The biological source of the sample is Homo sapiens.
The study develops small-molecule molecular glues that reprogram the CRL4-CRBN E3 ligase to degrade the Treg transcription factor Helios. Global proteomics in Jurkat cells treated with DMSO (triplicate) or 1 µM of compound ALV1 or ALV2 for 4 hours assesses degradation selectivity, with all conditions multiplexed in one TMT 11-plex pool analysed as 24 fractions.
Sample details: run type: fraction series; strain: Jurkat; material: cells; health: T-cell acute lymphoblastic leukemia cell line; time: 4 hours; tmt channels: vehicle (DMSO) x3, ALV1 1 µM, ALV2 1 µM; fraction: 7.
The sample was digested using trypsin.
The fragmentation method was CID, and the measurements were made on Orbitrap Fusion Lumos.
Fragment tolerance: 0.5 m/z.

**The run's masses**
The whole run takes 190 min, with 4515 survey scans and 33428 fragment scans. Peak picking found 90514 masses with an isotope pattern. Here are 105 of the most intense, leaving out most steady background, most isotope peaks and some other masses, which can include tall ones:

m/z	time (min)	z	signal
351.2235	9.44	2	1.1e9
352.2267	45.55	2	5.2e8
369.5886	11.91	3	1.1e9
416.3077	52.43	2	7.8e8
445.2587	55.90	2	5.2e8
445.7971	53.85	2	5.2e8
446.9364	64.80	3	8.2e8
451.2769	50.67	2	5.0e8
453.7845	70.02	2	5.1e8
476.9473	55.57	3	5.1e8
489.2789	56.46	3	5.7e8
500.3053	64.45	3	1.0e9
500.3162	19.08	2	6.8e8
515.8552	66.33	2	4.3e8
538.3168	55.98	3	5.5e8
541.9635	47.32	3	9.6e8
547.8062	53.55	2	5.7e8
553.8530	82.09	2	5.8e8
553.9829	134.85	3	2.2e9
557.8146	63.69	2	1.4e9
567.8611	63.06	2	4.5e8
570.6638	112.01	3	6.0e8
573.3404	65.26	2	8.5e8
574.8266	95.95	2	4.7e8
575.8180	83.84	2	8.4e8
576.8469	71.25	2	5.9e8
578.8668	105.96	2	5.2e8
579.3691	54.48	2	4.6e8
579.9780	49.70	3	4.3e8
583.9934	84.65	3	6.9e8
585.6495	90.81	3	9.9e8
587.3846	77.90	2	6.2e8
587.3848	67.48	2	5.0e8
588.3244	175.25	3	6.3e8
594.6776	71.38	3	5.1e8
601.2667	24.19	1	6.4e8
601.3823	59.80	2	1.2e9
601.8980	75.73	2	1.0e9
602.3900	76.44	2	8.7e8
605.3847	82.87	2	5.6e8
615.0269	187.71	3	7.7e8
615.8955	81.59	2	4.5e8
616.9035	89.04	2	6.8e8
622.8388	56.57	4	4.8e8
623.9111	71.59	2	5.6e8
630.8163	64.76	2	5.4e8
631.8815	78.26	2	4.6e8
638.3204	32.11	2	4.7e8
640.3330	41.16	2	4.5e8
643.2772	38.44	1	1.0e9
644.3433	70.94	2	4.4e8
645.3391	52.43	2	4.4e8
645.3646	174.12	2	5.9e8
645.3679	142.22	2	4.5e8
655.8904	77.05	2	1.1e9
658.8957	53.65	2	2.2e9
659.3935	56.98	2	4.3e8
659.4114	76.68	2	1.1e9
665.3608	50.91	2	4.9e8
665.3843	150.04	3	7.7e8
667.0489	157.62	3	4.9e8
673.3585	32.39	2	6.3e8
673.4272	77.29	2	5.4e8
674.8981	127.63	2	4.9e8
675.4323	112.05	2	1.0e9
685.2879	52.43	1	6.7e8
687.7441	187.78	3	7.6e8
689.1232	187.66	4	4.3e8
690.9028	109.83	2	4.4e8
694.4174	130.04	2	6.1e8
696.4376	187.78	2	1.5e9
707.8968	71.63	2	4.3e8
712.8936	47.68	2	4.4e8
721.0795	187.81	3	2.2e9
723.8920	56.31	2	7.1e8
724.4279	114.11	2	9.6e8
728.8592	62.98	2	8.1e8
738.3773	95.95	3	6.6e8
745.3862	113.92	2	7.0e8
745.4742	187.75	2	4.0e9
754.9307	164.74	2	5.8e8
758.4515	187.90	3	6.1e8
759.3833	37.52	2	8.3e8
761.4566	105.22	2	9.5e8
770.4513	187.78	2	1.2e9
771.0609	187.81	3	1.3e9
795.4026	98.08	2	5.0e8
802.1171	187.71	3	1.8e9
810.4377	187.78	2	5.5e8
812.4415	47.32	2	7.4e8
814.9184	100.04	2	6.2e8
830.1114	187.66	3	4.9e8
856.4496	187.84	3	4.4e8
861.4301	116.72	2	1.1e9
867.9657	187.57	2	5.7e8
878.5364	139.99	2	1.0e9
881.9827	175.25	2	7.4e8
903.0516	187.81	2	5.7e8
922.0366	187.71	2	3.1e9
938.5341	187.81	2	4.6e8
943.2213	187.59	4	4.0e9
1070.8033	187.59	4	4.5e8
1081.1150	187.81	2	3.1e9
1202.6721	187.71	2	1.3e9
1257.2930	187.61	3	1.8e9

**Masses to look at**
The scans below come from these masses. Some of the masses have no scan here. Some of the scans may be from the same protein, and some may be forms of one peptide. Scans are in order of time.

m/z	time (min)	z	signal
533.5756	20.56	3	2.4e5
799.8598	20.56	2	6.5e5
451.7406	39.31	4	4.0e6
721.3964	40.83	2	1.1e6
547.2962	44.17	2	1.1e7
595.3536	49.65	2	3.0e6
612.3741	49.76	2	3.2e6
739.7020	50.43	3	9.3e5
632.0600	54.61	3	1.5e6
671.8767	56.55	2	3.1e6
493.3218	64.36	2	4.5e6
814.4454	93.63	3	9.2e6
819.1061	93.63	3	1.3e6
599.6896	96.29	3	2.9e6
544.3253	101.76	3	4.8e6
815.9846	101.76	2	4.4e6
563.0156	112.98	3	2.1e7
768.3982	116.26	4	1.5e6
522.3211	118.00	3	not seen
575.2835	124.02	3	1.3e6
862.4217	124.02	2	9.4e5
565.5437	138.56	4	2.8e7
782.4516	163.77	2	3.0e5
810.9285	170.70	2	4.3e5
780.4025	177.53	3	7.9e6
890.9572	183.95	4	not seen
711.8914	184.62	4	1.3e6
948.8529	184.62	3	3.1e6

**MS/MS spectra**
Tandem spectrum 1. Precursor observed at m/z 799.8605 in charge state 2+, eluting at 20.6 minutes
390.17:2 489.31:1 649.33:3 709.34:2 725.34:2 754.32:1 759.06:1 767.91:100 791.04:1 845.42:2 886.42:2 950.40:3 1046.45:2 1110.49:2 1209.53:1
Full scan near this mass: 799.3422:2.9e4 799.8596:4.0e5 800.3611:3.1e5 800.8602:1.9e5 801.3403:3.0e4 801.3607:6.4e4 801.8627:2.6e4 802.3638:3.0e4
Top candidate: [TMT6plex]-C[Carbamidomethyl]VC[Carbamidomethyl]PVSNAM[Oxidation]C[Carbamidomethyl]R
Certainty: fairly confident
Peak identities:
390.17 2 b1
489.31 1 b2
649.33 3 b3
709.34 2 none
725.34 2 none
754.32 1 none
759.06 1 none
767.91 100 none
791.04 1 none
845.42 2 b5
886.42 2 none
950.40 3 y8
1046.45 2 none
1110.49 2 none
1209.53 1 none

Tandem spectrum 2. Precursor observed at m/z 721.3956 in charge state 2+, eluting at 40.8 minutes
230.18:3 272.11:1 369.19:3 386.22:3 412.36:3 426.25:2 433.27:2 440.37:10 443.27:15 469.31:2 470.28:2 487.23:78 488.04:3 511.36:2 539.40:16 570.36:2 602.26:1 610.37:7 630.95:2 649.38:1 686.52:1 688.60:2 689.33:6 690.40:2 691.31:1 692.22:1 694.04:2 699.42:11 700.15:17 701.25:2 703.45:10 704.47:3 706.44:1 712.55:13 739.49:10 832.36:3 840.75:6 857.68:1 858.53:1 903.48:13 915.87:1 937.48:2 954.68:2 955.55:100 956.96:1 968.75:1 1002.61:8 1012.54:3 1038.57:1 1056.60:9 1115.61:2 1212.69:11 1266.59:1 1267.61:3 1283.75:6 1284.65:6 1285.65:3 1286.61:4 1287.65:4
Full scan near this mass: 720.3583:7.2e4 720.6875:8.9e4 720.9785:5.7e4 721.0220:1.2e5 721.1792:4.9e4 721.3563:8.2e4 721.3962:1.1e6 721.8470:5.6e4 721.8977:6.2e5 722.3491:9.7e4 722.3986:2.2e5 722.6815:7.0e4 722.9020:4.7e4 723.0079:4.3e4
Top candidate: [TMT6plex]-PLVAETDTPNR
Certainty: confident
Peak identities:
230.18 3 none
272.11 1 none
369.19 3 y3-NH3
386.22 3 y3
412.36 3 a2
426.25 2 none
433.27 2 none
440.37 10 b2
443.27 15 y8-H2O^2
469.31 2 y4-H2O
470.28 2 y4-NH3
487.23 78 y4
488.04 3 y4 isotope
511.36 2 none
539.40 16 b3
570.36 2 none
602.26 1 none
610.37 7 b4
630.95 2 none
649.38 1 none
686.52 1 none
688.60 2 none
689.33 6 none
690.40 2 none
691.31 1 none
692.22 1 none
694.04 2 none
699.42 11 none
700.15 17 none
701.25 2 none
703.45 10 y6
704.47 3 y6 isotope
706.44 1 none
712.55 13 parent-H2O^2
739.49 10 b5
832.36 3 y7
840.75 6 none
857.68 1 none
858.53 1 none
903.48 13 y8
915.87 1 none
937.48 2 b7-H2O
954.68 2 none
955.55 100 b7
956.96 1 none
968.75 1 none
1002.61 8 y9
1012.54 3 none
1038.57 1 none
1056.60 9 b8
1115.61 2 y10
1212.69 11 none
1266.59 1 none
1267.61 3 b10
1283.75 6 none
1284.65 6 none
1285.65 3 none
1286.61 4 none
1287.65 4 none

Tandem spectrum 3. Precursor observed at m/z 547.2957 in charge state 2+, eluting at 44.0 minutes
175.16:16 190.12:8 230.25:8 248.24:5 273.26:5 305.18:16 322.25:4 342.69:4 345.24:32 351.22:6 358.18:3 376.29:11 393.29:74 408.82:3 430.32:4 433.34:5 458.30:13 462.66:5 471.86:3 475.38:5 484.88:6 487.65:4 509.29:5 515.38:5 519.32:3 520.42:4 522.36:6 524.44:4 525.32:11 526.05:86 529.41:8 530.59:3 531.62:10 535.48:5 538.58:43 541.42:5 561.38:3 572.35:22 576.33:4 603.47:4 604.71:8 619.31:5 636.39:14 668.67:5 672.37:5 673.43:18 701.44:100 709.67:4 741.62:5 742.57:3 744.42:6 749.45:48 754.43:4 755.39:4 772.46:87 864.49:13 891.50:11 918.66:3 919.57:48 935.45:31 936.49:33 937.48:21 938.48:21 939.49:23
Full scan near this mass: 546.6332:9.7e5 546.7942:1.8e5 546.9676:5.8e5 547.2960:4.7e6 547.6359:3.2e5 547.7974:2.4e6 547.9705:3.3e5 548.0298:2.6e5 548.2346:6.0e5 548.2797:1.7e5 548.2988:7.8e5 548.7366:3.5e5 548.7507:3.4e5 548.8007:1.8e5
Top candidate: [TMT6plex]-DINEAFR
Certainty: confident
Peak identities:
175.16 16 y1
190.12 8 none
230.25 8 none
248.24 5 none
273.26 5 none
305.18 16 y2-NH3
322.25 4 y2
342.69 4 none
345.24 32 b1
351.22 6 none
358.18 3 none
376.29 11 y3-NH3
393.29 74 y3
408.82 3 none
430.32 4 a2
433.34 5 none
458.30 13 b2
462.66 5 none
471.86 3 none
475.38 5 none
484.88 6 none
487.65 4 none
509.29 5 none
515.38 5 none
519.32 3 none
520.42 4 none
522.36 6 y4
524.44 4 none
525.32 11 none
526.05 86 none
529.41 8 none
530.59 3 none
531.62 10 none
535.48 5 none
538.58 43 parent-H2O^2
541.42 5 none
561.38 3 none
572.35 22 b3
576.33 4 none
603.47 4 none
604.71 8 none
619.31 5 y5-NH3
636.39 14 y5
668.67 5 none
672.37 5 none
673.43 18 a4
701.44 100 b4
709.67 4 none
741.62 5 none
742.57 3 none
744.42 6 a5
749.45 48 y6
754.43 4 b5-H2O
755.39 4 none
772.46 87 b5
864.49 13 none
891.50 11 a6
918.66 3 none
919.57 48 b6
935.45 31 none
936.49 33 none
937.48 21 none
938.48 21 none
939.49 23 none

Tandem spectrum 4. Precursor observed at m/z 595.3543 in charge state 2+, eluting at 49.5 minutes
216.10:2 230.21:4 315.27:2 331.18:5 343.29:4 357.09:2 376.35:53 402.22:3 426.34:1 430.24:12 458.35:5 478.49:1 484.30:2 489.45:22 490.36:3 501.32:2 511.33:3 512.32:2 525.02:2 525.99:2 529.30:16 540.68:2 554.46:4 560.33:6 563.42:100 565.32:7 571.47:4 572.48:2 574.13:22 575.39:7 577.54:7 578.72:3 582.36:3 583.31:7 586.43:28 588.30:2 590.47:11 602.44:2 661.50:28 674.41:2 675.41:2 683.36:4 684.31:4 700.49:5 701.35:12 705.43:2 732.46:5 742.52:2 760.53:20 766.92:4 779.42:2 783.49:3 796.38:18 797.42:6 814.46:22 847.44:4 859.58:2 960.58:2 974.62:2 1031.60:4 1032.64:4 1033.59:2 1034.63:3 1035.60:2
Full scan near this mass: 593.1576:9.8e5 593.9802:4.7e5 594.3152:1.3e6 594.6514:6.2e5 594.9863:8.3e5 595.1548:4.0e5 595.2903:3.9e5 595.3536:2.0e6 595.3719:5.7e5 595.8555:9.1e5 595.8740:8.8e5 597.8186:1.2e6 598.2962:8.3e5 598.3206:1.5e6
Top candidate: NTDVVATLK[TMT6plex]
Certainty: confident
Peak identities:
216.10 2 b2
230.21 4 none
315.27 2 none
331.18 5 b3
343.29 4 none
357.09 2 none
376.35 53 y1
402.22 3 a4
426.34 1 none
430.24 12 b4
458.35 5 none
478.49 1 none
484.30 2 none
489.45 22 y2
490.36 3 y2 isotope
501.32 2 a5
511.33 3 b5-H2O
512.32 2 none
525.02 2 none
525.99 2 none
529.30 16 b5
540.68 2 none
554.46 4 none
560.33 6 none
563.42 100 none
565.32 7 none
571.47 4 none
572.48 2 none
574.13 22 none
575.39 7 none
577.54 7 none
578.72 3 none
582.36 3 b6-H2O
583.31 7 b6-NH3
586.43 28 parent-H2O^2
588.30 2 none
590.47 11 y3
602.44 2 none
661.50 28 y4
674.41 2 none
675.41 2 none
683.36 4 b7-H2O
684.31 4 b7-NH3
700.49 5 none
701.35 12 b7
705.43 2 none
732.46 5 none
742.52 2 y5-H2O
760.53 20 y5
766.92 4 none
779.42 2 none
783.49 3 none
796.38 18 b8-H2O
797.42 6 none
814.46 22 b8
847.44 4 none
859.58 2 y6
960.58 2 none
974.62 2 y7
1031.60 4 none
1032.64 4 none
1033.59 2 none
1034.63 3 none
1035.60 2 none

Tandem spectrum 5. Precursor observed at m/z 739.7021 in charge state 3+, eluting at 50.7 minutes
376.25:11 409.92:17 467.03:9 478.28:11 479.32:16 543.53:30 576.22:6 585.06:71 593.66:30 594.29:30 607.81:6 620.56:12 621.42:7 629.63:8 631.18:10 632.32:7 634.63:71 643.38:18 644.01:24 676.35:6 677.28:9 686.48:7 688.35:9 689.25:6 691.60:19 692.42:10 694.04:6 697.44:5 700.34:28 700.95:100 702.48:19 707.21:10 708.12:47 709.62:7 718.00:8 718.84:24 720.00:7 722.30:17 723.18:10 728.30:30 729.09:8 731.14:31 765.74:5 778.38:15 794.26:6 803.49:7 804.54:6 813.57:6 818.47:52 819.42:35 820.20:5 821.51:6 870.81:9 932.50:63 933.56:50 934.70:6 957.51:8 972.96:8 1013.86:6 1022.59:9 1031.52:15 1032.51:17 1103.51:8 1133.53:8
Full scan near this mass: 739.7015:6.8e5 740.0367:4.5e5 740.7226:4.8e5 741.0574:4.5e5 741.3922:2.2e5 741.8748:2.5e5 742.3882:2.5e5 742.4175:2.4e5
Top candidate: [TMT6plex]-HYTGPGDQTVNPQN[Deamidated]GFVR
Certainty: leaning
Runners-up: [TMT6plex]-HYTGPGDQTVNPQ[Deamidated]NGFVR, doubtful
The peaks do not settle the modification site.
Peak identities for the first candidate:
376.25 11 none
409.92 17 y7^2
467.03 9 y8^2
478.28 11 y4
479.32 16 b7^2
543.53 30 b8^2
576.22 6 y5-NH3
585.06 71 b9-H2O^2
593.66 30 b9^2 or y5
594.29 30 none
607.81 6 none
620.56 12 none
621.42 7 none
629.63 8 none
631.18 10 y11^2 or b3
632.32 7 none
634.63 71 none
643.38 18 b10^2
644.01 24 none
676.35 6 none
677.28 9 none
686.48 7 none
688.35 9 b4 or y12^2
689.25 6 none
691.60 19 b11-H2O^2
692.42 10 none
694.04 6 none
697.44 5 none
700.34 28 b11^2
700.95 100 none
702.48 19 none
707.21 10 none
708.12 47 none
709.62 7 none
718.00 8 none
718.84 24 none
720.00 7 none
722.30 17 none
723.18 10 none
728.30 30 none
729.09 8 none
731.14 31 none
765.74 5 y14^2
778.38 15 none
794.26 6 y15^2
803.49 7 none
804.54 6 none
813.57 6 none
818.47 52 y7
819.42 35 y7 isotope
820.20 5 none
821.51 6 none
870.81 9 b14^2
932.50 63 y8
933.56 50 none
934.70 6 none
957.51 8 b7
972.96 8 none
1013.86 6 none
1022.59 9 none
1031.52 15 y9
1032.51 17 none
1103.51 8 none
1133.53 8 none

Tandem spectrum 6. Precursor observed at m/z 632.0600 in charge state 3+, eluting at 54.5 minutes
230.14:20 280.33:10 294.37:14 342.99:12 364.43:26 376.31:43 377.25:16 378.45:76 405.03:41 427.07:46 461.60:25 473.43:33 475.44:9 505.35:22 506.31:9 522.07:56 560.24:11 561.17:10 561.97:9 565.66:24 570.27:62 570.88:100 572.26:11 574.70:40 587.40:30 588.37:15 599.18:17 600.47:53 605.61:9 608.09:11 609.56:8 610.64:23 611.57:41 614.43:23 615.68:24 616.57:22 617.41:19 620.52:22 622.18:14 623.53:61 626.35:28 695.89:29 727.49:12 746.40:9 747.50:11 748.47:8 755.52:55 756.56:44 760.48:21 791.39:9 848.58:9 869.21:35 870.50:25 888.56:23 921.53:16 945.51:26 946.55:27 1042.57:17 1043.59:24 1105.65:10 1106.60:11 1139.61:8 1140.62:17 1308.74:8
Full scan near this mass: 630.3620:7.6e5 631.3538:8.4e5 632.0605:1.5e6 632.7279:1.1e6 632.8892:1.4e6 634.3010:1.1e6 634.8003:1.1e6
Top candidate: [TMT6plex]-K[TMT6plex]PAPPPTIEEK[TMT6plex]
Certainty: confident
Peak identities:
230.14 20 none
280.33 10 none
294.37 14 b1^2
342.99 12 b2^2
364.43 26 none
376.31 43 y1
377.25 16 none
378.45 76 b3^2
405.03 41 none
427.07 46 b4^2
461.60 25 none
473.43 33 y6^2
475.44 9 b5^2
505.35 22 y2
506.31 9 y2 isotope
522.07 56 y7^2
560.24 11 none
561.17 10 none
561.97 9 none
565.66 24 none
570.27 62 y8^2
570.88 100 none
572.26 11 none
574.70 40 b7^2
587.40 30 b1
588.37 15 b1 isotope
599.18 17 none
600.47 53 none
605.61 9 none
608.09 11 none
609.56 8 none
610.64 23 none
611.57 41 none
614.43 23 none
615.68 24 none
616.57 22 none
617.41 19 none
620.52 22 none
622.18 14 none
623.53 61 none
626.35 28 parent-H2O^3
695.89 29 b9^2
727.49 12 a3
746.40 9 none
747.50 11 y4
748.47 8 none
755.52 55 b3
756.56 44 none
760.48 21 none
791.39 9 none
848.58 9 y5
869.21 35 none
870.50 25 none
888.56 23 none
921.53 16 none
945.51 26 y6
946.55 27 none
1042.57 17 y7
1043.59 24 none
1105.65 10 none
1106.60 11 none
1139.61 8 y8
1140.62 17 none
1308.74 8 none

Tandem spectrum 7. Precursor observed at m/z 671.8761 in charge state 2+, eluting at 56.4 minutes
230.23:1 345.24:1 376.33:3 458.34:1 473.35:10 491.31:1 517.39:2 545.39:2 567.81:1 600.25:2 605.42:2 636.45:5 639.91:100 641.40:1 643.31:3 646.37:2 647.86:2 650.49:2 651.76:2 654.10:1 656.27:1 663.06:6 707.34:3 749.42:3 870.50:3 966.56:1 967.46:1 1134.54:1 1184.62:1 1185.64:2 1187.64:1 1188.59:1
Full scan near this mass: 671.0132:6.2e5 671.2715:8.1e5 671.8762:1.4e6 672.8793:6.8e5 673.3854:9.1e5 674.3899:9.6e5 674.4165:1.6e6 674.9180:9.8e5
Top candidate: [TMT6plex]-M[Oxidation]LTFIM[Oxidation]VAR
Certainty: leaning
Peak identities:
230.23 1 none
345.24 1 y3
376.33 3 none
458.34 1 none
473.35 10 b2-NH3
491.31 1 none
517.39 2 none
545.39 2 none
567.81 1 none
600.25 2 none
605.42 2 y5
636.45 5 none
639.91 100 none
641.40 1 none
643.31 3 none
646.37 2 none
647.86 2 none
650.49 2 none
651.76 2 none
654.10 1 none
656.27 1 none
663.06 6 parent-H2O^2
707.34 3 none
749.42 3 none
870.50 3 none
966.56 1 none
967.46 1 none
1134.54 1 none
1184.62 1 none
1185.64 2 none
1187.64 1 none
1188.59 1 none

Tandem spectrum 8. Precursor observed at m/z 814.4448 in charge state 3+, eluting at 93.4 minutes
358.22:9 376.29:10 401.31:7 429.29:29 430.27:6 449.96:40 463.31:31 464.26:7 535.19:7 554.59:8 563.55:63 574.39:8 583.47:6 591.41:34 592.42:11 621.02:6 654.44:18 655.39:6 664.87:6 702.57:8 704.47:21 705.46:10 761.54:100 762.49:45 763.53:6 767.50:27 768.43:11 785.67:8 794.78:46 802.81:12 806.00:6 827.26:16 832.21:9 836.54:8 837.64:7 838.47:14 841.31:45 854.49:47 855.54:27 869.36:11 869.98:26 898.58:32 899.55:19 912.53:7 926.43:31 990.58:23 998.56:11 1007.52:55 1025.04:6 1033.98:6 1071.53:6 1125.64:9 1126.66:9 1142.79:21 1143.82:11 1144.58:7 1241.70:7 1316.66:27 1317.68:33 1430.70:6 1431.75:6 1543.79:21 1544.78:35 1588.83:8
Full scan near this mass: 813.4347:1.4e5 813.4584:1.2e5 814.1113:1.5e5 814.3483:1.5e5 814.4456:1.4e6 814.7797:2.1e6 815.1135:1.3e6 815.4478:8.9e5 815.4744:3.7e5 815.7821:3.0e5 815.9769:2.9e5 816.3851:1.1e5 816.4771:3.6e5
Top candidate: [TMT6plex]-AGAPGALSPSYDGGLHGLQSK[TMT6plex]
Certainty: confident
Peak identities:
358.22 9 b2
376.29 10 y1
401.31 7 a3
429.29 29 b3
430.27 6 b3 isotope
449.96 40 y6^2
463.31 31 y2
464.26 7 y2 isotope
535.19 7 none
554.59 8 none
563.55 63 y9^2
574.39 8 y3-NH3
583.47 6 b5
591.41 34 y3
592.42 11 y3 isotope
621.02 6 y10^2
654.44 18 b6
655.39 6 b6 isotope
664.87 6 none
702.57 8 y11^2
704.47 21 y4
705.46 10 y4 isotope
761.54 100 y5
762.49 45 y5 isotope
763.53 6 none
767.50 27 b7
768.43 11 b7 isotope
785.67 8 y13-H2O^2
794.78 46 y13^2
802.81 12 none
806.00 6 none
827.26 16 none
832.21 9 b16-H2O^2
836.54 8 b8-H2O
837.64 7 none
838.47 14 none
841.31 45 b16^2
854.49 47 b8
855.54 27 b8 isotope
869.36 11 b17^2
869.98 26 none
898.58 32 y6
899.55 19 y6 isotope
912.53 7 none
926.43 31 b18^2
990.58 23 none
998.56 11 none
1007.52 55 y18^2
1025.04 6 none
1033.98 6 none
1071.53 6 none
1125.64 9 y9
1126.66 9 none
1142.79 21 none
1143.82 11 none
1144.58 7 none
1241.70 7 none
1316.66 27 b12
1317.68 33 none
1430.70 6 b14
1431.75 6 b14 isotope
1543.79 21 b15
1544.78 35 none
1588.83 8 none

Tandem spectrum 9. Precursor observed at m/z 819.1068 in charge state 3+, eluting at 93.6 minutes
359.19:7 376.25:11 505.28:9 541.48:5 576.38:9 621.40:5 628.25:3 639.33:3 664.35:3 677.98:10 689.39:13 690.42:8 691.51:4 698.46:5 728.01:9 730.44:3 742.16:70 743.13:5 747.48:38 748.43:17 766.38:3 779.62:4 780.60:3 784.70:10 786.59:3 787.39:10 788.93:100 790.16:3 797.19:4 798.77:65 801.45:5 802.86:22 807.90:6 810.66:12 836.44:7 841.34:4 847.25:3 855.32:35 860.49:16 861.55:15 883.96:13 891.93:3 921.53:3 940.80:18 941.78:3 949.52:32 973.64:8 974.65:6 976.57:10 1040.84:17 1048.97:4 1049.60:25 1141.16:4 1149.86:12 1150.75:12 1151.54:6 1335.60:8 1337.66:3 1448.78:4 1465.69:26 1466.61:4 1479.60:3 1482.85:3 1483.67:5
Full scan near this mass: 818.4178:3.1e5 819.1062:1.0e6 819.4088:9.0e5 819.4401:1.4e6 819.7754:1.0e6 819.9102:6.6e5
Top candidate: [TMT6plex]-EPRPNEEC[Carbamidomethyl]LQILGNAEK[TMT6plex]
Certainty: confident
Peak identities:
359.19 7 none
376.25 11 y1
505.28 9 y2
541.48 5 b7^2
576.38 9 y3
621.40 5 b8^2
628.25 3 none
639.33 3 none
664.35 3 none
677.98 10 b9^2
689.39 13 none
690.42 8 none
691.51 4 none
698.46 5 none
728.01 9 none
730.44 3 y5-NH3
742.16 70 b10^2
743.13 5 none
747.48 38 y5
748.43 17 y5 isotope
766.38 3 none
779.62 4 none
780.60 3 none
784.70 10 none
786.59 3 none
787.39 10 none
788.93 100 none
790.16 3 none
797.19 4 none
798.77 65 b11^2
801.45 5 none
802.86 22 none
807.90 6 none
810.66 12 none
836.44 7 none
841.34 4 none
847.25 3 none
855.32 35 b12^2
860.49 16 y6
861.55 15 none
883.96 13 none
891.93 3 none
921.53 3 none
940.80 18 b14^2
941.78 3 none
949.52 32 none
973.64 8 y7
974.65 6 y7 isotope
976.57 10 none
1040.84 17 b16^2
1048.97 4 y16^2
1049.60 25 none
1141.16 4 none
1149.86 12 none
1150.75 12 none
1151.54 6 none
1335.60 8 none
1337.66 3 b9-NH3
1448.78 4 none
1465.69 26 b10-NH3
1466.61 4 b10-NH3 isotope
1479.60 3 none
1482.85 3 b10
1483.67 5 none

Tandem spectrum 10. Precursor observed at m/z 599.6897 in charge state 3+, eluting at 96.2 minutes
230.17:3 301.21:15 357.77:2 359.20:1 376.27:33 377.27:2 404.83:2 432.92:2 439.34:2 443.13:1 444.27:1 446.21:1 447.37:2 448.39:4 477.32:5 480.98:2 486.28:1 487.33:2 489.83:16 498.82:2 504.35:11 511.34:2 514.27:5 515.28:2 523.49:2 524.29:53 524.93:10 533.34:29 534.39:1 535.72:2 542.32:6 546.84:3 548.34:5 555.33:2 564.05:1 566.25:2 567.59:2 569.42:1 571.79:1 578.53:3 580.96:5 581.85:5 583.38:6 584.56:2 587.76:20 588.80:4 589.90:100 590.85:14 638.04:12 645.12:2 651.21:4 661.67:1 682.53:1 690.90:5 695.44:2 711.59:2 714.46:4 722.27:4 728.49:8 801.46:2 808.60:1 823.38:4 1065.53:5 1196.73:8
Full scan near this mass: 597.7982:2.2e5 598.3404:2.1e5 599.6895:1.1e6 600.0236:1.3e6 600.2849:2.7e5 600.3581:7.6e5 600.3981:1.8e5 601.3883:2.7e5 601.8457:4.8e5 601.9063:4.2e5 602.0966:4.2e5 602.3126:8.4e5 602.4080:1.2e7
Top candidate: [TMT6plex]-LPPEAASTSLPQK[TMT6plex]
Certainty: fairly confident
Peak identities:
230.17 3 none
301.21 15 y3^2
357.77 2 none
359.20 1 none
376.27 33 y1
377.27 2 y1 isotope
404.83 2 b6^2
432.92 2 none
439.34 2 b7-H2O^2
443.13 1 none
444.27 1 none
446.21 1 none
447.37 2 none
448.39 4 b7^2
477.32 5 none
480.98 2 none
486.28 1 none
487.33 2 none
489.83 16 b8-H2O^2
498.82 2 none
504.35 11 y2
511.34 2 none
514.27 5 none
515.28 2 none
523.49 2 none
524.29 53 none
524.93 10 none
533.34 29 b9-H2O^2
534.39 1 none
535.72 2 none
542.32 6 b9^2
546.84 3 none
548.34 5 none
555.33 2 none
564.05 1 none
566.25 2 y9^2
567.59 2 none
569.42 1 none
571.79 1 none
578.53 3 none
580.96 5 none
581.85 5 none
583.38 6 y3-H2O
584.56 2 y3-H2O isotope
587.76 20 none
588.80 4 none
589.90 100 b10-H2O^2
590.85 14 none
638.04 12 none
645.12 2 none
651.21 4 none
661.67 1 none
682.53 1 none
690.90 5 none
695.44 2 none
711.59 2 none
714.46 4 y4
722.27 4 none
728.49 8 none
801.46 2 y5
808.60 1 none
823.38 4 none
1065.53 5 b9-H2O
1196.73 8 b10

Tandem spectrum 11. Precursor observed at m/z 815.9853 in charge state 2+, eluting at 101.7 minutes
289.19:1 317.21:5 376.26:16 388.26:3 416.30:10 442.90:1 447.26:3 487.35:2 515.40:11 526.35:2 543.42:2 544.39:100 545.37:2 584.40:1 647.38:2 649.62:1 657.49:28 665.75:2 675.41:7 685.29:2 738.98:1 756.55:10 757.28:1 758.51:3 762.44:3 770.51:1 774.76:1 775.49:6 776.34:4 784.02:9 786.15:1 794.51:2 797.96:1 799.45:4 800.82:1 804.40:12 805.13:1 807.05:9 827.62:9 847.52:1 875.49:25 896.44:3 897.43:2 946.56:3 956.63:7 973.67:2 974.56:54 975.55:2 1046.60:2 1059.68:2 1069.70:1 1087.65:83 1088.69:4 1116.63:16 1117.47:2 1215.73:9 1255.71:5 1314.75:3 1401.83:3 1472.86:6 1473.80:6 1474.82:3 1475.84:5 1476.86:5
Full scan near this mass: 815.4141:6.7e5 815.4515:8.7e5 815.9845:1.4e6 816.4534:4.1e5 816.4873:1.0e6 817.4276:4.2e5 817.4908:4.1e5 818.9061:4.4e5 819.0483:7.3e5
Top candidate: [TMT6plex]-SVVC[Carbamidomethyl]EAVIPAK[TMT6plex]
Certainty: confident
Peak identities:
289.19 1 a1
317.21 5 b1
376.26 16 y1
388.26 3 a2
416.30 10 b2
442.90 1 none
447.26 3 y2
487.35 2 a3
515.40 11 b3
526.35 2 y3-H2O
543.42 2 none
544.39 100 y3
545.37 2 y3 isotope
584.40 1 none
647.38 2 none
649.62 1 none
657.49 28 y4
665.75 2 none
675.41 7 b4
685.29 2 none
738.98 1 none
756.55 10 y5
757.28 1 none
758.51 3 none
762.44 3 none
770.51 1 none
774.76 1 none
775.49 6 none
776.34 4 none
784.02 9 none
786.15 1 none
794.51 2 none
797.96 1 none
799.45 4 none
800.82 1 none
804.40 12 b5
805.13 1 none
807.05 9 parent-H2O^2
827.62 9 y6
847.52 1 none
875.49 25 b6
896.44 3 none
897.43 2 none
946.56 3 a7
956.63 7 none
973.67 2 none
974.56 54 b7
975.55 2 b7 isotope
1046.60 2 none
1059.68 2 a8
1069.70 1 none
1087.65 83 b8
1088.69 4 b8 isotope
1116.63 16 y8
1117.47 2 y8 isotope
1215.73 9 y9
1255.71 5 b10
1314.75 3 y10
1401.83 3 none
1472.86 6 none
1473.80 6 none
1474.82 3 none
1475.84 5 none
1476.86 5 none

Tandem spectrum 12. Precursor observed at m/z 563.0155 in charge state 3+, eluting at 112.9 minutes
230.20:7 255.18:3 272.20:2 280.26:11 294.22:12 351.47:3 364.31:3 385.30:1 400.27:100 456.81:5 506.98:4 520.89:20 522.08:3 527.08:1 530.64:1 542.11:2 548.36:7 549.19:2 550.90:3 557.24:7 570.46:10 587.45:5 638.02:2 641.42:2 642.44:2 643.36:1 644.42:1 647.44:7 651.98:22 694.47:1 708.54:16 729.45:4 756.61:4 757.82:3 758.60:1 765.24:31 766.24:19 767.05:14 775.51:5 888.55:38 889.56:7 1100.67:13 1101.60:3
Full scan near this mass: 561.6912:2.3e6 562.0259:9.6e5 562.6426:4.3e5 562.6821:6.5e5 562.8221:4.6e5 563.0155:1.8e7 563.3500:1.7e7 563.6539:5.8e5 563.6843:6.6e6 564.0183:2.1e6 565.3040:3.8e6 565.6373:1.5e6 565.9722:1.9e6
Top candidate: [TMT6plex]-K[TMT6plex]PDLQVYLPR
Certainty: confident
Peak identities:
230.20 7 none
255.18 3 y2-NH3
272.20 2 y2
280.26 11 none
294.22 12 b1^2
351.47 3 none
364.31 3 none
385.30 1 y3
400.27 100 b3^2
456.81 5 b4^2
506.98 4 none
520.89 20 b5^2
522.08 3 none
527.08 1 none
530.64 1 none
542.11 2 none
548.36 7 y4
549.19 2 y4 isotope
550.90 3 y9^2
557.24 7 parent-H2O^3
570.46 10 b6^2
587.45 5 b1
638.02 2 none
641.42 2 none
642.44 2 none
643.36 1 none
644.42 1 none
647.44 7 y5
651.98 22 b7^2
694.47 1 none
708.54 16 b8^2
729.45 4 none
756.61 4 none
757.82 3 none
758.60 1 none
765.24 31 none
766.24 19 none
767.05 14 none
775.51 5 y6
888.55 38 y7
889.56 7 y7 isotope
1100.67 13 y9
1101.60 3 y9 isotope

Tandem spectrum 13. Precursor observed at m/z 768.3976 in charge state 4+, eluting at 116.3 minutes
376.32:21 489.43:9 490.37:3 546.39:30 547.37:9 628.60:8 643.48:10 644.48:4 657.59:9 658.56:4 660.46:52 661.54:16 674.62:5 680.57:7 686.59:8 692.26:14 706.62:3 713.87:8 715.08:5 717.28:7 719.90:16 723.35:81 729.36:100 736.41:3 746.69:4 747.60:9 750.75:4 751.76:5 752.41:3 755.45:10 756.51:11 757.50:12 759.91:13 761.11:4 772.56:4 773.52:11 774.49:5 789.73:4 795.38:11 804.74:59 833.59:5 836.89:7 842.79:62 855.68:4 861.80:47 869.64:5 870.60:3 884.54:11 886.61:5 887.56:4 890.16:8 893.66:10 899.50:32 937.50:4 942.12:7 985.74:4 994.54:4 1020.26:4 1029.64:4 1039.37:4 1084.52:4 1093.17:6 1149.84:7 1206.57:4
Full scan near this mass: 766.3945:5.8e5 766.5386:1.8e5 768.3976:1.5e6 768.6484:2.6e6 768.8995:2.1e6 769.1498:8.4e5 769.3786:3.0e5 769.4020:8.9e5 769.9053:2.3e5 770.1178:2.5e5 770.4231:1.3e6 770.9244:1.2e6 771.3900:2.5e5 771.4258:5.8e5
Top candidate: [TMT6plex]-MAPYSSAGPSHLDSHDSSQLLNGLK[TMT6plex]
Certainty: confident
Peak identities:
376.32 21 y1
489.43 9 y2
490.37 3 y2 isotope
546.39 30 y3
547.37 9 y3 isotope
628.60 8 none
643.48 10 y4-NH3 or y10-H2O^2
644.48 4 none
657.59 9 b17^3
658.56 4 none
660.46 52 y4
661.54 16 y4 isotope
674.62 5 none
680.57 7 none
686.59 8 b18^3
692.26 14 b4
706.62 3 none
713.87 8 none
715.08 5 none
717.28 7 none
719.90 16 none
723.35 81 none
729.36 100 b19^3
736.41 3 none
746.69 4 none
747.60 9 none
750.75 4 none
751.76 5 none
752.41 3 none
755.45 10 y12-H2O^2 or y5-H2O
756.51 11 y5-NH3
757.50 12 none
759.91 13 none
761.11 4 none
772.56 4 b13^2
773.52 11 y5
774.49 5 y5 isotope
789.73 4 none
795.38 11 none
804.74 59 b21^3
833.59 5 none
836.89 7 none
842.79 62 b22^3
855.68 4 none
861.80 47 b23^3
869.64 5 none
870.60 3 none
884.54 11 b15^2
886.61 5 y6
887.56 4 y6 isotope
890.16 8 none
893.66 10 none
899.50 32 b24^3
937.50 4 b7
942.12 7 b16^2
985.74 4 none
994.54 4 b8
1020.26 4 none
1029.64 4 none
1039.37 4 none
1084.52 4 none
1093.17 6 b19^2
1149.84 7 none
1206.57 4 none

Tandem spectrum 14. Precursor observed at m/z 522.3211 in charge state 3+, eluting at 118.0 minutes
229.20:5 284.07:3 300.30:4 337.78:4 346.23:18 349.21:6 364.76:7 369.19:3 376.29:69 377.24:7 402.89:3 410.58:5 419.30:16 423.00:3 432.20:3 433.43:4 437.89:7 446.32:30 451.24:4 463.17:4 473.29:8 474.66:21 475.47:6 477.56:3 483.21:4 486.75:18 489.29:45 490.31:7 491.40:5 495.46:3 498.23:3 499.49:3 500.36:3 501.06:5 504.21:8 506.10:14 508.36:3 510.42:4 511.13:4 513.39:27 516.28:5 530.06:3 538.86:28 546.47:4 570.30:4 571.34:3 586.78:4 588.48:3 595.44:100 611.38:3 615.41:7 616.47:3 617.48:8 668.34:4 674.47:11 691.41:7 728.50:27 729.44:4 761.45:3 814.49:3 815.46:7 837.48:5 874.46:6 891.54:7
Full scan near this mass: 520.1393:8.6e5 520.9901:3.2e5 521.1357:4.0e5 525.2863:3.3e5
Top candidate: [TMT6plex]-ASNLLYGQLK[TMT6plex]
Certainty: confident
Peak identities:
229.20 5 none
284.07 3 none
300.30 4 none
337.78 4 none
346.23 18 none
349.21 6 none
364.76 7 none
369.19 3 none
376.29 69 y1
377.24 7 y1 isotope
402.89 3 none
410.58 5 none
419.30 16 y5^2
423.00 3 none
432.20 3 none
433.43 4 none
437.89 7 none
446.32 30 b6^2
451.24 4 none
463.17 4 none
473.29 8 none
474.66 21 b7^2
475.47 6 none
477.56 3 none
483.21 4 none
486.75 18 none
489.29 45 y2
490.31 7 y2 isotope
491.40 5 none
495.46 3 none
498.23 3 none
499.49 3 none
500.36 3 none
501.06 5 none
504.21 8 none
506.10 14 none
508.36 3 none
510.42 4 none
511.13 4 none
513.39 27 none
516.28 5 none
530.06 3 none
538.86 28 b8^2
546.47 4 none
570.30 4 none
571.34 3 none
586.78 4 none
588.48 3 none
595.44 100 b9^2
611.38 3 none
615.41 7 b4
616.47 3 b4 isotope
617.48 8 y3
668.34 4 none
674.47 11 y4
691.41 7 none
728.50 27 b5
729.44 4 b5 isotope
761.45 3 none
814.49 3 none
815.46 7 none
837.48 5 y5
874.46 6 none
891.54 7 b6

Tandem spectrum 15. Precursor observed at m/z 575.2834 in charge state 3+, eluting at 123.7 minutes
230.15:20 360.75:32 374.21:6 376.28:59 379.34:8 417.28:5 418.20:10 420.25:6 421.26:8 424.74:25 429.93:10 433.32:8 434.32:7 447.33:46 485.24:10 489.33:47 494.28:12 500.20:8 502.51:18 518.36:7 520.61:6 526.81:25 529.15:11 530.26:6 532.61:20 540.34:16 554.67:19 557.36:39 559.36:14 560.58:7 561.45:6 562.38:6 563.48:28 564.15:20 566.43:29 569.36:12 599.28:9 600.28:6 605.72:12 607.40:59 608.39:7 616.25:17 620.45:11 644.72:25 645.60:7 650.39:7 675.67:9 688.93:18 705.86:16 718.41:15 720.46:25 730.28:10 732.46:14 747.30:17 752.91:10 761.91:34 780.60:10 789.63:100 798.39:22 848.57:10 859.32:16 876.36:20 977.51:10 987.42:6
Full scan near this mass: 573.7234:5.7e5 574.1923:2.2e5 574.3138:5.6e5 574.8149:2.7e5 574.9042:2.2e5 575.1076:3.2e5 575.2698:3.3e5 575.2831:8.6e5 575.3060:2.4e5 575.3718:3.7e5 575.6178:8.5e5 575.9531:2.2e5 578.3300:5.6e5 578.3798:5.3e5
Top candidate: [TMT6plex]-TIYLQEMMHSNQ
Certainty: confident
Peak identities:
230.15 20 none
360.75 32 b4^2
374.21 6 y6^2
376.28 59 none
379.34 8 none
417.28 5 none
418.20 10 none
420.25 6 none
421.26 8 none
424.74 25 none
429.93 10 none
433.32 8 none
434.32 7 none
447.33 46 none
485.24 10 y4
489.33 47 b6^2
494.28 12 none
500.20 8 none
502.51 18 none
518.36 7 none
520.61 6 none
526.81 25 none
529.15 11 none
530.26 6 none
532.61 20 none
540.34 16 none
554.67 19 none
557.36 39 none
559.36 14 y9^2
560.58 7 none
561.45 6 none
562.38 6 none
563.48 28 none
564.15 20 none
566.43 29 none
569.36 12 parent-H2O^3
599.28 9 y5-NH3
600.28 6 none
605.72 12 none
607.40 59 b3
608.39 7 b3 isotope
616.25 17 y5
620.45 11 b8^2
644.72 25 none
645.60 7 none
650.39 7 none
675.67 9 none
688.93 18 none
705.86 16 none
718.41 15 none
720.46 25 b4
730.28 10 y6-NH3
732.46 14 b10^2
747.30 17 y6
752.91 10 none
761.91 34 none
780.60 10 b11-H2O^2
789.63 100 b11^2
798.39 22 none
848.57 10 b5
859.32 16 y7-NH3
876.36 20 y7
977.51 10 b6
987.42 6 y8-NH3

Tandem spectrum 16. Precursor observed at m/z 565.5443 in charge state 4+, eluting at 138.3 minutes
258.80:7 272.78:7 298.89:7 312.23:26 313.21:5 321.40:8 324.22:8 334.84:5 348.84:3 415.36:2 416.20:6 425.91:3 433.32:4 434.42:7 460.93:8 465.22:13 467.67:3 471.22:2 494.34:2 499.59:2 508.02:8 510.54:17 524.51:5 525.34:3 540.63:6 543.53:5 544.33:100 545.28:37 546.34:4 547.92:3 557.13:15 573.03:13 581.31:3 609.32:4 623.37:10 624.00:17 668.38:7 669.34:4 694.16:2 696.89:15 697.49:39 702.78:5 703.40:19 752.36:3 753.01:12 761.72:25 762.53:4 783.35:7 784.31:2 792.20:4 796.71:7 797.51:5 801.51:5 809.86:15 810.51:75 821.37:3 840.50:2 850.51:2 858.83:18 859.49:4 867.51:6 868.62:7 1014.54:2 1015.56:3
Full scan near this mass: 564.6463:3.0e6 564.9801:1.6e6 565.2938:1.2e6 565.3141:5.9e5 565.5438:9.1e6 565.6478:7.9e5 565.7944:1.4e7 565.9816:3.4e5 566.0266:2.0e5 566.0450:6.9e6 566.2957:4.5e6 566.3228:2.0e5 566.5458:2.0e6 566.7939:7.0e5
Top candidate: [TMT6plex]-WQPPEFLLVHDSGPDHR
Certainty: confident
Peak identities:
258.80 7 none
272.78 7 none
298.89 7 none
312.23 26 y2
313.21 5 none
321.40 8 none
324.22 8 none
334.84 5 none
348.84 3 none
415.36 2 none
416.20 6 b1
425.91 3 none
433.32 4 none
434.42 7 none
460.93 8 y8^2
465.22 13 y12^3
467.67 3 none
471.22 2 none
494.34 2 none
499.59 2 none
508.02 8 y13^3 or b6^2
510.54 17 y9^2
524.51 5 none
525.34 3 none
540.63 6 none
543.53 5 none
544.33 100 b2
545.28 37 b2 isotope
546.34 4 none
547.92 3 none
557.13 15 none
573.03 13 y15^3
581.31 3 y5
609.32 4 none
623.37 10 y11^2 or b3-H2O
624.00 17 none
668.38 7 y6
669.34 4 y6 isotope
694.16 2 none
696.89 15 y12^2
697.49 39 none
702.78 5 none
703.40 19 none
752.36 3 none
753.01 12 none
761.72 25 y13^2
762.53 4 none
783.35 7 y7
784.31 2 y7 isotope
792.20 4 none
796.71 7 none
797.51 5 none
801.51 5 none
809.86 15 y14^2
810.51 75 none
821.37 3 none
840.50 2 none
850.51 2 none
858.83 18 y15^2
859.49 4 none
867.51 6 b5
868.62 7 b13^2
1014.54 2 b6
1015.56 3 none

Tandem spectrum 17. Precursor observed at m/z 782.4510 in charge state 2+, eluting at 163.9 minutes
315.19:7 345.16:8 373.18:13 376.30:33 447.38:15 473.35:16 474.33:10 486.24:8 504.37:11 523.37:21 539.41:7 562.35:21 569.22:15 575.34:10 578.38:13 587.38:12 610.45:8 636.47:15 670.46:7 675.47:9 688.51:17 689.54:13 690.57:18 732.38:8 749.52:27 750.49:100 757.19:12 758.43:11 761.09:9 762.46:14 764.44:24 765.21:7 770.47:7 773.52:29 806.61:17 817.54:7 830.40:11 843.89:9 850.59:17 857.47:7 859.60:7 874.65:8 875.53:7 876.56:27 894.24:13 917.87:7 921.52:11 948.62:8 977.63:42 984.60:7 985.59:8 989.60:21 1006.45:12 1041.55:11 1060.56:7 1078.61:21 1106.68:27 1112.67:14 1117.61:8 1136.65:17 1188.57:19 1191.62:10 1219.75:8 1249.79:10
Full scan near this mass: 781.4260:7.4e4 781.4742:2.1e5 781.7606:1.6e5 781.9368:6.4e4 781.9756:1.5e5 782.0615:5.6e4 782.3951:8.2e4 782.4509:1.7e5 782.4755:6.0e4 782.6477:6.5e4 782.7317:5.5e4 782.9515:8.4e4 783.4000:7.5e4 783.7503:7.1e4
Top candidate: NSILFLNSLDAK[TMT6plex]
Certainty: confident
Peak identities:
315.19 7 b3
345.16 8 none
373.18 13 none
376.30 33 y1
447.38 15 y2
473.35 16 none
474.33 10 none
486.24 8 none
504.37 11 none
523.37 21 none
539.41 7 none
562.35 21 y3
569.22 15 none
575.34 10 b5
578.38 13 none
587.38 12 none
610.45 8 none
636.47 15 none
670.46 7 b6-H2O
675.47 9 y4
688.51 17 b6
689.54 13 none
690.57 18 none
732.38 8 none
749.52 27 none
750.49 100 none
757.19 12 none
758.43 11 none
761.09 9 none
762.46 14 y5
764.44 24 none
765.21 7 none
770.47 7 none
773.52 29 parent-H2O^2
806.61 17 none
817.54 7 none
830.40 11 none
843.89 9 none
850.59 17 none
857.47 7 none
859.60 7 y6-NH3
874.65 8 none
875.53 7 none
876.56 27 y6
894.24 13 none
917.87 7 none
921.52 11 none
948.62 8 none
977.63 42 none
984.60 7 b9-H2O
985.59 8 b9-NH3
989.60 21 y7
1006.45 12 none
1041.55 11 none
1060.56 7 none
1078.61 21 none
1106.68 27 none
1112.67 14 none
1117.61 8 b10
1136.65 17 y8
1188.57 19 b11
1191.62 10 none
1219.75 8 none
1249.79 10 y9

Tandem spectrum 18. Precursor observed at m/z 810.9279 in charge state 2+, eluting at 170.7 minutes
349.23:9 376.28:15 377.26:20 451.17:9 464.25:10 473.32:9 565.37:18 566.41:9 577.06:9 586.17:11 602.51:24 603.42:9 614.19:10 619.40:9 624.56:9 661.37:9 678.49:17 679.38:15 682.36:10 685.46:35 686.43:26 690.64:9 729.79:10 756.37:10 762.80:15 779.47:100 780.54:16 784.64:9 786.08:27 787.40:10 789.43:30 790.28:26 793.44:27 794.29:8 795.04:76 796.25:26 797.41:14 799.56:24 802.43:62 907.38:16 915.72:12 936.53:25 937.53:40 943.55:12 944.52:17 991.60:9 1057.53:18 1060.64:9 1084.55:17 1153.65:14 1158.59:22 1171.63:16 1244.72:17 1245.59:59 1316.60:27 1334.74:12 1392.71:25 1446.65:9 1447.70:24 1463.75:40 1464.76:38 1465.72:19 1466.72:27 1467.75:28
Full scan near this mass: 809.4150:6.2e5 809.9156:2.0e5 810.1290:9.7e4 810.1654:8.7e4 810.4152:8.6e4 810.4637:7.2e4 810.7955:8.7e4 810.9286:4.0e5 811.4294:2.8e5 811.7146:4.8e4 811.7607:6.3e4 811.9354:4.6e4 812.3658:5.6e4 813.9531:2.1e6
Top candidate: [TMT6plex]-FSTIEEFSYIR
Certainty: confident
Peak identities:
349.23 9 a1
376.28 15 none
377.26 20 b1
451.17 9 y3
464.25 10 b2
473.32 9 none
565.37 18 b3
566.41 9 none
577.06 9 none
586.17 11 none
602.51 24 none
603.42 9 none
614.19 10 none
619.40 9 none
624.56 9 none
661.37 9 none
678.49 17 b4
679.38 15 none
682.36 10 none
685.46 35 y5
686.43 26 none
690.64 9 none
729.79 10 none
756.37 10 none
762.80 15 none
779.47 100 none
780.54 16 none
784.64 9 none
786.08 27 none
787.40 10 none
789.43 30 b5-H2O
790.28 26 none
793.44 27 none
794.29 8 none
795.04 76 none
796.25 26 none
797.41 14 none
799.56 24 none
802.43 62 none
907.38 16 none
915.72 12 none
936.53 25 b6
937.53 40 none
943.55 12 y7
944.52 17 none
991.60 9 none
1057.53 18 none
1060.64 9 none
1084.55 17 none
1153.65 14 none
1158.59 22 none
1171.63 16 none
1244.72 17 y10
1245.59 59 none
1316.60 27 none
1334.74 12 none
1392.71 25 none
1446.65 9 b10
1447.70 24 none
1463.75 40 none
1464.76 38 none
1465.72 19 none
1466.72 27 none
1467.75 28 none

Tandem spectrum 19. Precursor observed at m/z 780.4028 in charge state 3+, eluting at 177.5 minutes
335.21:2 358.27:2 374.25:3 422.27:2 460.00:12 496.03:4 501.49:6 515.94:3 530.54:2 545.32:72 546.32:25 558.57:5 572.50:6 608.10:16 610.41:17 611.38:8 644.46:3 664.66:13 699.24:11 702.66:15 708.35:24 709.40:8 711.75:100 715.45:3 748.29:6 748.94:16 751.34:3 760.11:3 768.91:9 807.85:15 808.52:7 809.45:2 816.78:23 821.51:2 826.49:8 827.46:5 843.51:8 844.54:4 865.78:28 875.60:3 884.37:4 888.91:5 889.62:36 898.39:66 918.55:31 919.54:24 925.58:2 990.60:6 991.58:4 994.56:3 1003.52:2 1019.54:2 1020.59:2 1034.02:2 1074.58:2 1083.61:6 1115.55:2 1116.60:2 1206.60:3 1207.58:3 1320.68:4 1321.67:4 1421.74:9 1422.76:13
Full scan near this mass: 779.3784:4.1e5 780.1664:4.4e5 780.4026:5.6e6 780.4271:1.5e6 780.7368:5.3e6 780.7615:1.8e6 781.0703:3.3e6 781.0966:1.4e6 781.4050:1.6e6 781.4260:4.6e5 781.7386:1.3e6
Top candidate: [TMT6plex]-SVDLAQFSENTPLYPIC[Carbamidomethyl]R
Certainty: confident
Peak identities:
335.21 2 y2
358.27 2 none
374.25 3 none
422.27 2 none
460.00 12 y7^2
496.03 4 none
501.49 6 none
515.94 3 none
530.54 2 none
545.32 72 y4
546.32 25 y4 isotope
558.57 5 none
572.50 6 none
608.10 16 none
610.41 17 none
611.38 8 none
644.46 3 b4
664.66 13 none
699.24 11 none
702.66 15 b11-H2O^2
708.35 24 y5
709.40 8 y5 isotope
711.75 100 b11^2
715.45 3 b5
748.29 6 none
748.94 16 y12^2
751.34 3 none
760.11 3 b12^2
768.91 9 none
807.85 15 none
808.52 7 none
809.45 2 none
816.78 23 b13^2
821.51 2 y6
826.49 8 b6-NH3
827.46 5 b6-NH3 isotope
843.51 8 b6
844.54 4 b6 isotope
865.78 28 none
875.60 3 none
884.37 4 none
888.91 5 none
889.62 36 none
898.39 66 b14^2
918.55 31 y7
919.54 24 none
925.58 2 none
990.60 6 b7
991.58 4 b7 isotope
994.56 3 none
1003.52 2 none
1019.54 2 y8
1020.59 2 none
1034.02 2 none
1074.58 2 none
1083.61 6 none
1115.55 2 y9-H2O
1116.60 2 y9-NH3
1206.60 3 b9
1207.58 3 b9 isotope
1320.68 4 b10
1321.67 4 none
1421.74 9 b11
1422.76 13 none

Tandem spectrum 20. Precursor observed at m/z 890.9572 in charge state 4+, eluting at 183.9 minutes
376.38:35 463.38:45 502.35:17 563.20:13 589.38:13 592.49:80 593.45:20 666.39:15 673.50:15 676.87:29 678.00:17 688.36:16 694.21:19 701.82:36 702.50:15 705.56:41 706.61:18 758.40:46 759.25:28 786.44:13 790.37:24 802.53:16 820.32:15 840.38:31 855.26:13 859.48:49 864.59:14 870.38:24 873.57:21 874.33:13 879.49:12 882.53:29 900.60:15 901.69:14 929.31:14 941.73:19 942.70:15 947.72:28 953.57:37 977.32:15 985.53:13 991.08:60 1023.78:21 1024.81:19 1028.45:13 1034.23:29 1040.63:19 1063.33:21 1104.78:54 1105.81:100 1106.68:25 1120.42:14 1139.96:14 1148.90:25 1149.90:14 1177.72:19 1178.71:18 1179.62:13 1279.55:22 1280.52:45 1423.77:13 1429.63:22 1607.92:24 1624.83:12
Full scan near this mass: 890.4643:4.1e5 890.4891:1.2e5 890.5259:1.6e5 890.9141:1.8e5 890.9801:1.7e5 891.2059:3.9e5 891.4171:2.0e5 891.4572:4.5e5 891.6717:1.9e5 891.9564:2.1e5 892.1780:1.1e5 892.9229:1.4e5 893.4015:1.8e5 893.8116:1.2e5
Top candidate: no peptide assigned

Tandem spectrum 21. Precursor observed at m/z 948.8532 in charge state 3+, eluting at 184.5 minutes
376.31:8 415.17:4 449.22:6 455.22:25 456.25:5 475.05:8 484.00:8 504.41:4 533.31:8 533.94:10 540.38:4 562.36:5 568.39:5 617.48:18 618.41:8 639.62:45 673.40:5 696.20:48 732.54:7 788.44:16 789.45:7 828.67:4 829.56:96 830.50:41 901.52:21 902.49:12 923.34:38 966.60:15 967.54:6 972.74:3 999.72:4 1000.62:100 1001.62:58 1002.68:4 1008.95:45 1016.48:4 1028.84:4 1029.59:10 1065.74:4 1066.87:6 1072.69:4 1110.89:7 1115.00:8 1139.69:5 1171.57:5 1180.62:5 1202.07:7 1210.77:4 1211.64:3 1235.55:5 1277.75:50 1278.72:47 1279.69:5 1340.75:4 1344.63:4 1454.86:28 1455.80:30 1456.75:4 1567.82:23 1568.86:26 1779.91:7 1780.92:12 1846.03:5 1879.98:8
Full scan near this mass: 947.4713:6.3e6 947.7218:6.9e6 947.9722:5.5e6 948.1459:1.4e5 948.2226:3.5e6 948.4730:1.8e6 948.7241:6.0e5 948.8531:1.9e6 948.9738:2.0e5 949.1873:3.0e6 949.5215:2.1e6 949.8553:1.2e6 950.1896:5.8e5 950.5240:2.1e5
Top candidate: [TMT6plex]-NVTEDLVPIEDIPDVHPDLQK[TMT6plex]
Certainty: confident
Peak identities:
376.31 8 y1
415.17 4 none
449.22 6 none
455.22 25 none
456.25 5 none
475.05 8 none
484.00 8 y6^2
504.41 4 y2
533.31 8 y7^2
533.94 10 none
540.38 4 none
562.36 5 none
568.39 5 none
617.48 18 y3
618.41 8 y3 isotope
639.62 45 y9^2
673.40 5 b4
696.20 48 y10^2
732.54 7 y4
788.44 16 b5
789.45 7 b5 isotope
828.67 4 none
829.56 96 y5
830.50 41 y5 isotope
901.52 21 b6
902.49 12 b6 isotope
923.34 38 y14^2
966.60 15 y6
967.54 6 y6 isotope
972.74 3 none
999.72 4 b16-H2O^2
1000.62 100 b7
1001.62 58 b7 isotope
1002.68 4 none
1008.95 45 b16^2
1016.48 4 none
1028.84 4 none
1029.59 10 none
1065.74 4 y7
1066.87 6 none
1072.69 4 none
1110.89 7 none
1115.00 8 b18^2
1139.69 5 none
1171.57 5 none
1180.62 5 y8
1202.07 7 none
1210.77 4 b9
1211.64 3 none
1235.55 5 none
1277.75 50 y9
1278.72 47 y9 isotope
1279.69 5 none
1340.75 4 none
1344.63 4 none
1454.86 28 b11
1455.80 30 b11 isotope
1456.75 4 none
1567.82 23 b12
1568.86 26 b12 isotope
1779.91 7 b14
1780.92 12 none
1846.03 5 none
1879.98 8 none

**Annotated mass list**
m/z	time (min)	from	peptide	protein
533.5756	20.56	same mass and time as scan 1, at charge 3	[TMT6plex]-C[Carbamidomethyl]VC[Carbamidomethyl]PVSNAM[Oxidation]C[Carbamidomethyl]R	EFEMP1
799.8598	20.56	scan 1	[TMT6plex]-C[Carbamidomethyl]VC[Carbamidomethyl]PVSNAM[Oxidation]C[Carbamidomethyl]R	EFEMP1
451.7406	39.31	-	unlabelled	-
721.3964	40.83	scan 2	[TMT6plex]-PLVAETDTPNR	HMGCR
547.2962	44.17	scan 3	[TMT6plex]-DINEAFR	TCF3
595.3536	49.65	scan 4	NTDVVATLK[TMT6plex]	HDGFL2
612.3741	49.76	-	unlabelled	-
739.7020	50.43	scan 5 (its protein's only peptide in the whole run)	[TMT6plex]-HYTGPGDQTVNPQN[Deamidated]GFVR (uncertain)	DDX20, if the peptide is right (rests on one peptide)
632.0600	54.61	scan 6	[TMT6plex]-K[TMT6plex]PAPPPTIEEK[TMT6plex]	SON
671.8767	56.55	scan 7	[TMT6plex]-M[Oxidation]LTFIM[Oxidation]VAR (uncertain)	CAND2, if the peptide is right
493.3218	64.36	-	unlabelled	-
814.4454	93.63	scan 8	[TMT6plex]-AGAPGALSPSYDGGLHGLQSK[TMT6plex]	TCF3 (or a close relative)
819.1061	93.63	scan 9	[TMT6plex]-EPRPNEEC[Carbamidomethyl]LQILGNAEK[TMT6plex]	HMGCR
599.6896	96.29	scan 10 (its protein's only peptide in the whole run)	[TMT6plex]-LPPEAASTSLPQK[TMT6plex]	ATF7IP (rests on one peptide)
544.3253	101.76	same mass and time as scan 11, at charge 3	[TMT6plex]-SVVC[Carbamidomethyl]EAVIPAK[TMT6plex]	HMGCR
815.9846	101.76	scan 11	[TMT6plex]-SVVC[Carbamidomethyl]EAVIPAK[TMT6plex]	HMGCR
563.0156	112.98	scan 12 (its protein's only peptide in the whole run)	[TMT6plex]-K[TMT6plex]PDLQVYLPR	C2orf68 (rests on one peptide)
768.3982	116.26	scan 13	[TMT6plex]-MAPYSSAGPSHLDSHDSSQLLNGLK[TMT6plex]	DAGLB
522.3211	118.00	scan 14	[TMT6plex]-ASNLLYGQLK[TMT6plex]	DNAJC10
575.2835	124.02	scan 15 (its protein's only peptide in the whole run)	[TMT6plex]-TIYLQEMMHSNQ	DDX20 (rests on one peptide)
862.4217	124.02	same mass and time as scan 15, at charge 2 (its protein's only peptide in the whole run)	[TMT6plex]-TIYLQEMMHSNQ	DDX20 (rests on one peptide)
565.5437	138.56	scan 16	[TMT6plex]-WQPPEFLLVHDSGPDHR	SON
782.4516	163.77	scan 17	NSILFLNSLDAK[TMT6plex]	DNAJC10
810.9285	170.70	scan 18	[TMT6plex]-FSTIEEFSYIR	INO80C
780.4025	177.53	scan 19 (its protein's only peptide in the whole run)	[TMT6plex]-SVDLAQFSENTPLYPIC[Carbamidomethyl]R	LIN37 (rests on one peptide)
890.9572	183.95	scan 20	unlabelled	-
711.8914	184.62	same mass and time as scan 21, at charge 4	[TMT6plex]-NVTEDLVPIEDIPDVHPDLQK[TMT6plex]	DDX51
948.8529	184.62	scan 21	[TMT6plex]-NVTEDLVPIEDIPDVHPDLQK[TMT6plex]	DDX51

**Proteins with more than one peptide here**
- Scans 2, 9 and 11: 3 peptides of 3-hydroxy-3-methylglutaryl-coenzyme A reductase (HMGCR, P04035). These scans cover residues 402-412, 441-457 and 705-715 of its 888 residues.
- Scans 3 and 8: 2 peptides of Isoform E47 of Transcription factor E2-alpha (TCF3, P15923-2). These scans cover residues 372-392 and 561-567 of its 651 residues. 1 of the peptides could also come from a close relative.
- Scans 6 and 16: 2 peptides of Protein SON (SON, P18583). These scans cover residues 2082-2092 and 2385-2401 of its 2426 residues.
- Scans 14 and 17: 2 peptides of DnaJ homolog subfamily C member 10 (DNAJC10, Q8IXB1). These scans cover residues 326-337 and 493-502 of its 793 residues.